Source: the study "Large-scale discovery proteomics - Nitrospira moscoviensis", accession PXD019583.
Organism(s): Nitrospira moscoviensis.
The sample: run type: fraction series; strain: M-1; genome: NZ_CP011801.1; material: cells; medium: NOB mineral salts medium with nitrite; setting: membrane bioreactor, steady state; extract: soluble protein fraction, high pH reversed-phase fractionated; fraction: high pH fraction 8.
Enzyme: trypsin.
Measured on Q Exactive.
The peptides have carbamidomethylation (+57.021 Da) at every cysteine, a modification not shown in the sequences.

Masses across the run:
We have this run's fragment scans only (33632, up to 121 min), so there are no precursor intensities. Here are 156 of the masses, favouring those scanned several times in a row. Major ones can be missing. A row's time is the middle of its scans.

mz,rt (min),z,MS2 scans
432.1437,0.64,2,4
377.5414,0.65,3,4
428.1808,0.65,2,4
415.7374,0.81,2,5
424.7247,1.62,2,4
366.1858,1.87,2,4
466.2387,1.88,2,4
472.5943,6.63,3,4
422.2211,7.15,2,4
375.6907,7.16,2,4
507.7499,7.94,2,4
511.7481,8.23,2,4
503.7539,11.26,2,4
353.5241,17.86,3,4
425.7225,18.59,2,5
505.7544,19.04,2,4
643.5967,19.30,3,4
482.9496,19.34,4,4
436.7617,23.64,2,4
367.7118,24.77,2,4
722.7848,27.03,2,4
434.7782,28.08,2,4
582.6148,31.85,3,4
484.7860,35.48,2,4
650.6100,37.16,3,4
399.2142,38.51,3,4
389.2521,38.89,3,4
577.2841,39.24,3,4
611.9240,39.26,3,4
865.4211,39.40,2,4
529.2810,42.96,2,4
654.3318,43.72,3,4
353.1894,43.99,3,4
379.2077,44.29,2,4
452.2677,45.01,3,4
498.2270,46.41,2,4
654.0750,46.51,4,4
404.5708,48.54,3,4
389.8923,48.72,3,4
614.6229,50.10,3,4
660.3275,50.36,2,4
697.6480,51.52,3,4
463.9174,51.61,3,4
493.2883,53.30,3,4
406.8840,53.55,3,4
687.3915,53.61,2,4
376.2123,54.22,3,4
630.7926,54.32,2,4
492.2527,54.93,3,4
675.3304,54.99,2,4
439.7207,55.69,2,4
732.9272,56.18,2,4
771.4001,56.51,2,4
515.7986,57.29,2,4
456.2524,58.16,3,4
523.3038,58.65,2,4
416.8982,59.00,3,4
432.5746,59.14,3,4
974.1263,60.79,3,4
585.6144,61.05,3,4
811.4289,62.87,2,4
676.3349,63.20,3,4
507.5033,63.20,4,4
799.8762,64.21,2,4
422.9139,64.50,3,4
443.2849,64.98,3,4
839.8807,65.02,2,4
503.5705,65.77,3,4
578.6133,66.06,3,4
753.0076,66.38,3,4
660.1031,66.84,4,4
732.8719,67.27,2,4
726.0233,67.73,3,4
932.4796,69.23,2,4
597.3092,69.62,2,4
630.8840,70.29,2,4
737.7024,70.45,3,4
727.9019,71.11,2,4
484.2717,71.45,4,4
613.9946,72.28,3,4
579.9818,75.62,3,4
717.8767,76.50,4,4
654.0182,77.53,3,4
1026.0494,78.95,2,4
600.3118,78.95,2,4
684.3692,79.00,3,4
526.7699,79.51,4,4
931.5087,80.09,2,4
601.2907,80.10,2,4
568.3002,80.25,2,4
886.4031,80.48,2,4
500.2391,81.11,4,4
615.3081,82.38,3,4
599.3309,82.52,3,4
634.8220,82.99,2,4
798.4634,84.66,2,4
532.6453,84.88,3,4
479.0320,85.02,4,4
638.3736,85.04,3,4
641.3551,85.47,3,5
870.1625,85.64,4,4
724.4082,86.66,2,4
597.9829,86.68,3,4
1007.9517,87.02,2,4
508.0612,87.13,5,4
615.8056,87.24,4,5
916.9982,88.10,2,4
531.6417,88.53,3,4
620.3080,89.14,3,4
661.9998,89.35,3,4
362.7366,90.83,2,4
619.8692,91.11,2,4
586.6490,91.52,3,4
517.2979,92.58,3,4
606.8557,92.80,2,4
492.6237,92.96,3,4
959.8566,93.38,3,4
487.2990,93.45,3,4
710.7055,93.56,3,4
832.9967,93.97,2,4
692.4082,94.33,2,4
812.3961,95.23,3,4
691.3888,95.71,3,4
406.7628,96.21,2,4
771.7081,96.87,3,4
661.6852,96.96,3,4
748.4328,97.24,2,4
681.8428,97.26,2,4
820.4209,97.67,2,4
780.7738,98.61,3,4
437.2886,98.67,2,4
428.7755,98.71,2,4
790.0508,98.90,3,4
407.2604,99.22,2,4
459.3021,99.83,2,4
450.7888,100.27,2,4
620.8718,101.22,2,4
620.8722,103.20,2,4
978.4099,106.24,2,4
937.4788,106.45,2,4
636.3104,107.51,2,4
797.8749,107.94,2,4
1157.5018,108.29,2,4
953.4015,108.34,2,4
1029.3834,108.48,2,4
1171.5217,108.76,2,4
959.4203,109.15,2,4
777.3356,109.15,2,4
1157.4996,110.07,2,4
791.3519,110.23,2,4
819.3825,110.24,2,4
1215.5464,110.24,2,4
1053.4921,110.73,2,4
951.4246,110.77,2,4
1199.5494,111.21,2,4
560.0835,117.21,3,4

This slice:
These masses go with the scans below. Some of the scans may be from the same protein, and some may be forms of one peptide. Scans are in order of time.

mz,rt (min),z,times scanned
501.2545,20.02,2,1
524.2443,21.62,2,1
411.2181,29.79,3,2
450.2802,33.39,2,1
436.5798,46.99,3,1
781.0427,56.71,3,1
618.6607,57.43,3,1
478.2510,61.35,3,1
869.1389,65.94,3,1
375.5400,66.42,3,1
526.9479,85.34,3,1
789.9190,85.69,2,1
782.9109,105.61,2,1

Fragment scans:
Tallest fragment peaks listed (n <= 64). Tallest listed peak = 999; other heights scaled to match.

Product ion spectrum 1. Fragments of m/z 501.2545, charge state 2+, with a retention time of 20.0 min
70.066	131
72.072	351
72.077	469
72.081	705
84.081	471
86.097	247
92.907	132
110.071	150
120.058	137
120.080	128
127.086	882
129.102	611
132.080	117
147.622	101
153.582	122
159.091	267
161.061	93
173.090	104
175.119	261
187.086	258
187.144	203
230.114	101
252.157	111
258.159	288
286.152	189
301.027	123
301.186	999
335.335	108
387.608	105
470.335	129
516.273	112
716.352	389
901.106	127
Peptide matches: {"VWAESQPGK": "90%"}
From: histidine kinase (NITMOv2_1523, A0A0K2GAI2)
Peak annotations:
70.066,immonium P
72.081,immonium V
84.081,immonium K-NH3
129.102,y1-H2O
159.091,immonium W
258.159,a2
286.152,b2
301.186,y3
516.273,y5
716.352,y7

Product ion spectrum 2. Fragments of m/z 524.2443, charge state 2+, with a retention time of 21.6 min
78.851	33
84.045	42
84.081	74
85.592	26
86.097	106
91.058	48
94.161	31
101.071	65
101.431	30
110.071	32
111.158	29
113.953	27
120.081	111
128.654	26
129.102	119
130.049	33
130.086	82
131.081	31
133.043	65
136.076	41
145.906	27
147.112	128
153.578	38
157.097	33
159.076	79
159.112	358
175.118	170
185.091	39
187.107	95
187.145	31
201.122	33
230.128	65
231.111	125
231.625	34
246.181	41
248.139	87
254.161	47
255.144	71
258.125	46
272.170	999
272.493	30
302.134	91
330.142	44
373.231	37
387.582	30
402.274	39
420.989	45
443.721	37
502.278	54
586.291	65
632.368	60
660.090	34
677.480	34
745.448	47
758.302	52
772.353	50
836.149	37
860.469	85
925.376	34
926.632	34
Peptide matches: {"QFADAQDPR": "98%"}
From: histidine kinase (NITMOv2_1523, A0A0K2GAI2)
Peak annotations:
84.045,immonium Q-NH3
101.071,a1
120.081,immonium F
175.118,y1
248.139,a2
254.161,y2-H2O
255.144,y2-NH3
258.125,b2-H2O
272.170,y2
330.142,b3-NH3
586.291,y5
758.302,b7-H2O
772.353,y7

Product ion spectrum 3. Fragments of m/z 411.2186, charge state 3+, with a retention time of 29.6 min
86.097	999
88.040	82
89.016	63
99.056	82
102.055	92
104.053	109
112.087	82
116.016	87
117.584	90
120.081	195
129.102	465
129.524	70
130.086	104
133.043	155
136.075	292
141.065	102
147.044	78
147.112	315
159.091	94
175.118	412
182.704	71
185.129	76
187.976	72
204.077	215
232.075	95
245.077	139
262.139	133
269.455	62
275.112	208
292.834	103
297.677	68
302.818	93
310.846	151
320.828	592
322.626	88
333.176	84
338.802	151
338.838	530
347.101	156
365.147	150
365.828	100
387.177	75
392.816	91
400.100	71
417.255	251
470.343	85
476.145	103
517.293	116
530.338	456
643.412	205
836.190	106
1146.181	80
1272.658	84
Peptide matches: {"CADELILNKR": "99%"}
From: Putative P-loop guanosine triphosphatase, CobW-like (NITMOv2_3444, A0A0K2GFW2)
Peak annotations:
86.097,immonium L/I
88.040,immonium D
102.055,immonium E
112.087,immonium R-NH3
133.043,a1
175.118,y1
204.077,a2
232.075,b2
347.101,b3
417.255,y3
476.145,b4
530.338,y4
643.412,y5

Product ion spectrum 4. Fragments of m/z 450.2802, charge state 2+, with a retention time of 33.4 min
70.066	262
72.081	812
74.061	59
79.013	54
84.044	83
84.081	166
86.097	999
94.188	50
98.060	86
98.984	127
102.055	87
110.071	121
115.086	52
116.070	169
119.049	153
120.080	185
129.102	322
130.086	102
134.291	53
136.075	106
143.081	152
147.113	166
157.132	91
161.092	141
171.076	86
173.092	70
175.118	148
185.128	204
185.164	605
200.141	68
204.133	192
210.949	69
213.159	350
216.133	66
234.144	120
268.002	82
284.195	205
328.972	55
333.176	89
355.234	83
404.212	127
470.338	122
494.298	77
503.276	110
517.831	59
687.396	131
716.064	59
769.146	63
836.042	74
Peptide matches: {"VLALVAEGK": "99%"}
From: Transcriptional regulatory protein DevR (DosR) (devR, A0A0K2G6X7)
Peak annotations:
72.081,immonium V
84.044,immonium E-H2O
84.081,immonium K-NH3
86.097,immonium L/I
102.055,immonium E
129.102,y1-H2O
130.086,y1-NH3
147.113,y1
157.132,internal LA-CO
185.128,internal LA
185.164,a2
204.133,y2
213.159,b2
284.195,b3
333.176,y3
355.234,internal ALVA
404.212,y4
503.276,y5
687.396,y7

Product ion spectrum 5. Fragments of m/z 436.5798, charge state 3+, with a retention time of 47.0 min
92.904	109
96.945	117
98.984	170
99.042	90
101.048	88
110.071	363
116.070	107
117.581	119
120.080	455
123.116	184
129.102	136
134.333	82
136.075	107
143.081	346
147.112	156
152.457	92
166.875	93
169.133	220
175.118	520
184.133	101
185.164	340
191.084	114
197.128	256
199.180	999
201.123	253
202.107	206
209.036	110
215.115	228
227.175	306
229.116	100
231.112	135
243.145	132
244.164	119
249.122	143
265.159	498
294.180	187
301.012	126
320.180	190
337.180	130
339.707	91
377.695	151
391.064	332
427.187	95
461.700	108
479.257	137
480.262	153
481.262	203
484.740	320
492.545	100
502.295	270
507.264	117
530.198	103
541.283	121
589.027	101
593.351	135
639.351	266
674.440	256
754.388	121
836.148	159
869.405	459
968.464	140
Peptide matches: {"LLIVDDHEVVR": "50%", "LLLVDDHEVVR": "50%"}
From: Transcriptional regulatory protein DevR (DosR) (devR, A0A0K2G6X7)
Peak annotations (first sequence):
110.071,immonium H
175.118,y1
199.180,a2
227.175,b2
320.180,y5++
377.695,y6++
484.740,y8++
502.295,y4
541.283,y9++
639.351,y5
754.388,y6
869.405,y7
968.464,y8

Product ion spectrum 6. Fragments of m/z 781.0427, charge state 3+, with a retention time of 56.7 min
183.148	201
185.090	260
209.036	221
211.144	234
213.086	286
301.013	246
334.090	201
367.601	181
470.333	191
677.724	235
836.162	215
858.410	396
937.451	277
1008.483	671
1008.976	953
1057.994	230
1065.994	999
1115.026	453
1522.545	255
Peptide matches: {"LPDGSGVEACRDILEQNPNTR": "60%"}
From: Transcriptional regulatory protein DevR (DosR) (devR, A0A0K2G6X7), if the peptide is right
Peak annotations:
183.148,a2
211.144,b2
858.410,y7
1008.483,y18++
1008.976,y18++ iso1
1065.994,y19++

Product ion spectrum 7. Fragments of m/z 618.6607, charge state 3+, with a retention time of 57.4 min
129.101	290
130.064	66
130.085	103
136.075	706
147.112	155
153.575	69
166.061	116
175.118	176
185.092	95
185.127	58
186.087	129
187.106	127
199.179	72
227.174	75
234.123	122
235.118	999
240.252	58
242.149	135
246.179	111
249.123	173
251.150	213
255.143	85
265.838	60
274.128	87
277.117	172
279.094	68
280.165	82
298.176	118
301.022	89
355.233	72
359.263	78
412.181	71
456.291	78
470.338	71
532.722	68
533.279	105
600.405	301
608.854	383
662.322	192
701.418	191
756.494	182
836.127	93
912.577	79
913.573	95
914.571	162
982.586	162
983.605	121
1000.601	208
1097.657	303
Peptide matches: {"LHGPQEYDGTGVGLAIVK": "99%"}
From: histidine kinase (NITMOv2_1523, A0A0K2GAI2)
Peak annotations:
129.101,y1-H2O
130.085,y1-NH3
136.075,immonium Y
147.112,y1
242.149,internal GLA
246.179,y2
251.150,b2
355.233,internal GLAI
359.263,y3
412.181,internal GPQE
533.279,b5
600.405,y6
662.322,b6
756.494,y8
914.571,y10

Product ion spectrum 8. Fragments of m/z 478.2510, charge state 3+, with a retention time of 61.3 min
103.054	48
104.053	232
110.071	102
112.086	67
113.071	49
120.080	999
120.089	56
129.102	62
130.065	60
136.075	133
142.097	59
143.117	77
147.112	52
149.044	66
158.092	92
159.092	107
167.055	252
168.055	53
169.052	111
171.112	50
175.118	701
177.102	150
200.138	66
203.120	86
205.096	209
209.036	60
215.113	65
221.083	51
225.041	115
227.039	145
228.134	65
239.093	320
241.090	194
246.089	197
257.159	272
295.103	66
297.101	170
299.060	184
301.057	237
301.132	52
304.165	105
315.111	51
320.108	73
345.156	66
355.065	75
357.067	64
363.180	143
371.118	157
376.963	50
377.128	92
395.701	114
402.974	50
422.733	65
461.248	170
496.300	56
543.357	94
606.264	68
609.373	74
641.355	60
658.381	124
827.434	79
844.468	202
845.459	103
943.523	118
Peptide matches: no peptide assigned

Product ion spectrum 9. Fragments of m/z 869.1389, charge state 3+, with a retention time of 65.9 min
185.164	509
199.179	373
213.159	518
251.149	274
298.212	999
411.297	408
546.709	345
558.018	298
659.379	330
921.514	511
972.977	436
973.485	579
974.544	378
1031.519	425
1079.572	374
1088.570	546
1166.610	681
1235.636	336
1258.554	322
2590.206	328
Peptide matches: {"IIALLHPVSAEASHSSAYVTAQAIR": "90%"}
From: Putative P-loop guanosine triphosphatase, CobW-like (NITMOv2_3444, A0A0K2GFW2)
Peak annotations:
199.179,a2
251.149,internal LH
298.212,b3
411.297,b4
659.379,y6
921.514,y8
972.977,y19++
973.485,y19++ iso1
974.544,y9-H2O
1079.572,y10
1166.610,y11

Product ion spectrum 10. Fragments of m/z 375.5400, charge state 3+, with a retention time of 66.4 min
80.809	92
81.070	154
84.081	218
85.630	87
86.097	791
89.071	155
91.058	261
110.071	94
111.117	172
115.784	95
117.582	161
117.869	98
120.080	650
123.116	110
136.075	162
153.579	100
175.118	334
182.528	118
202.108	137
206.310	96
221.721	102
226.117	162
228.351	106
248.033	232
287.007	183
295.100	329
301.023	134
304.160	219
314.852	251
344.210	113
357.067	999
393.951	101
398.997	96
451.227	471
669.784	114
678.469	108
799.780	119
Peptide matches: {"DKIFGLFER": "90%"}
From: histidine kinase (NITMOv2_1523, A0A0K2GAI2)
Peak annotations:
84.081,immonium K-NH3
86.097,immonium L/I
120.080,immonium F
175.118,y1
226.117,y3++
304.160,y2
451.227,y3

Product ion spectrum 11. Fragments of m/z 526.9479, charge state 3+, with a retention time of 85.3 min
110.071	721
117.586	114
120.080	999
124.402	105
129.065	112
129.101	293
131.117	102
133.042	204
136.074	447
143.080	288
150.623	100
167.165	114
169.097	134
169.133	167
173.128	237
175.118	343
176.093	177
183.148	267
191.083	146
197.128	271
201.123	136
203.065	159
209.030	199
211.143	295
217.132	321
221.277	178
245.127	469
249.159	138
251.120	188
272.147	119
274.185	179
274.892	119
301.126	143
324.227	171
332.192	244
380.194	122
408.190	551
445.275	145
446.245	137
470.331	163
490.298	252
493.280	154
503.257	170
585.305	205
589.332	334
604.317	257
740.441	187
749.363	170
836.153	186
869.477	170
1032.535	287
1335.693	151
Peptide matches: {"PVPFYILCGSLGAGK": "90%"}
From: Putative P-loop guanosine triphosphatase, CobW-like (NITMOv2_3444, A0A0K2GFW2)
Peak annotations:
120.080,immonium F
129.101,y1-H2O
133.042,immonium C(cam)
136.074,immonium Y
169.133,a2
197.128,b2
332.192,y4
408.190,internal PFY
445.275,y5
589.332,y7
604.317,b5
749.363,y8

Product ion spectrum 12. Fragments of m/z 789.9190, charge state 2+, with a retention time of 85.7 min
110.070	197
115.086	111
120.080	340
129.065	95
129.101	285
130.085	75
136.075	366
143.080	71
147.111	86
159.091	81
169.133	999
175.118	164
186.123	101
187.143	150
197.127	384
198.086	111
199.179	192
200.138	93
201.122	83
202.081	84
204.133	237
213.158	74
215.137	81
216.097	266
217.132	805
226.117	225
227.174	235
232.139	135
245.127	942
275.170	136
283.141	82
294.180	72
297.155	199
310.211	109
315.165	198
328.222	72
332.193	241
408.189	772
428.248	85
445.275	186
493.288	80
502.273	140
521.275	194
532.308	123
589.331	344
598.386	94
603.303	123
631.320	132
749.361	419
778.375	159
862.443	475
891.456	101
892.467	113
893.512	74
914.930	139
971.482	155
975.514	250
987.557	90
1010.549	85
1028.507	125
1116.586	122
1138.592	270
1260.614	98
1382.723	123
Same neutral mass as scan 11, in a different charge state and at about the same time. Recurring here: that scan's b2, y4, y5, y7 and y8.
Peptide matches: {"PVPFYILCGSLGAGK": "99%"}
From: Putative P-loop guanosine triphosphatase, CobW-like (NITMOv2_3444, A0A0K2GFW2)
Peak annotations:
120.080,immonium F
129.065,internal GA
129.101,y1-H2O
130.085,y1-NH3
136.075,immonium Y
147.111,y1
169.133,a2
186.123,y2-H2O
197.127,b2
199.179,internal IL-CO
201.122,internal SL
204.133,y2
217.132,internal PF-CO
227.174,internal IL
245.127,internal PF
275.170,y3
294.180,b3
315.165,y4-NH3
332.193,y4
408.189,internal PFY
428.248,y5-NH3
445.275,y5
521.275,internal PFYI
532.308,y6
589.331,y7
749.361,y8
862.443,y9
975.514,y10
1138.592,y11
1382.723,y13

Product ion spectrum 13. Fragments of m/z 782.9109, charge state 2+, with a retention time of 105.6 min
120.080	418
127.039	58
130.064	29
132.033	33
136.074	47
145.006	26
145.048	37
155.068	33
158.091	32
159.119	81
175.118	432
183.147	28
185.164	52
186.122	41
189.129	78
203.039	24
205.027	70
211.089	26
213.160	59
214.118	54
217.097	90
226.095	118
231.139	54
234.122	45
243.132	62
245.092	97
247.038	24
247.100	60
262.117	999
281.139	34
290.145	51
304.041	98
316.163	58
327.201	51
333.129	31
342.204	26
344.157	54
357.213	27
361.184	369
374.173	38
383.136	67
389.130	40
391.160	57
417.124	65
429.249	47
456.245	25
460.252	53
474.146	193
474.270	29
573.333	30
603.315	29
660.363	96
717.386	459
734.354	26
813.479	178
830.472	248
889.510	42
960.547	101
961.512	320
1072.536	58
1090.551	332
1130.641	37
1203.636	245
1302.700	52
Peptide matches: {"FNVLEMIGSLVADR as its M+1 isotope": "99%"}
From: histidine kinase (NITMOv2_1523, A0A0K2GAI2)
Peak annotations:
120.080,immonium F
158.091,y1-NH3
175.118,y1
185.164,internal VL-CO
186.122,internal NV-CO
213.160,internal VL
214.118,internal NV
234.122,a2
243.132,internal LE
245.092,b2-NH3
262.117,b2
290.145,y2
327.201,internal NVL
342.204,internal VLE
344.157,b3-NH3
357.213,internal GSLV
361.184,b3
374.173,internal LEM
456.245,internal NVLE
460.252,y4
474.270,b4
573.333,y5
603.315,b5
660.363,y6
717.386,y7
734.354,b6
830.472,y8
961.512,y9
1072.536,y10-H2O
1090.551,y10
1203.636,b11
1302.700,y12

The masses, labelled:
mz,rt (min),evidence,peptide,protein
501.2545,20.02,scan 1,VWAESQPGK,histidine kinase (A0A0K2GAI2)
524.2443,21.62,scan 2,QFADAQDPR,histidine kinase (A0A0K2GAI2)
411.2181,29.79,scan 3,CADELILNKR,"Putative P-loop guanosine triphosphatase, CobW-like (A0A0K2GFW2)"
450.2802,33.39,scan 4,VLALVAEGK,devR
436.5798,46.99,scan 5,LLIVDDHEVVR (I or L uncertain),devR
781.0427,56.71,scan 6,LPDGSGVEACRDILEQNPNTR (uncertain),"devR, if the peptide is right"
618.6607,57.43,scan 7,LHGPQEYDGTGVGLAIVK,histidine kinase (A0A0K2GAI2)
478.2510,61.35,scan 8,no label,-
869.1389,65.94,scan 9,IIALLHPVSAEASHSSAYVTAQAIR,"Putative P-loop guanosine triphosphatase, CobW-like (A0A0K2GFW2)"
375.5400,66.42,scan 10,DKIFGLFER,histidine kinase (A0A0K2GAI2)
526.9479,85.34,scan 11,PVPFYILCGSLGAGK,"Putative P-loop guanosine triphosphatase, CobW-like (A0A0K2GFW2)"
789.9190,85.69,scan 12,PVPFYILCGSLGAGK,"Putative P-loop guanosine triphosphatase, CobW-like (A0A0K2GFW2)"
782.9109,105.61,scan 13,FNVLEMIGSLVADR as its M+1 isotope,histidine kinase (A0A0K2GAI2)

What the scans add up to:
- Scans 1, 2, 7, 10 and 13: 5 peptides of histidine kinase (NITMOv2_1523, A0A0K2GAI2). These scans cover residues 320-328, 366-379, 457-483 and 493-501 of its 512 residues.
- Scans 3, 9, 11 and 12: 3 peptides of Putative P-loop guanosine triphosphatase, CobW-like (NITMOv2_3444, A0A0K2GFW2). These scans cover residues 2-16 and 121-155 of its 323 residues.
- Scans 4 and 5: 2 peptides of Transcriptional regulatory protein DevR (DosR) (devR, A0A0K2G6X7). These scans cover residues 11-21 and 166-174 of its 218 residues. Scan 6 may belong here too.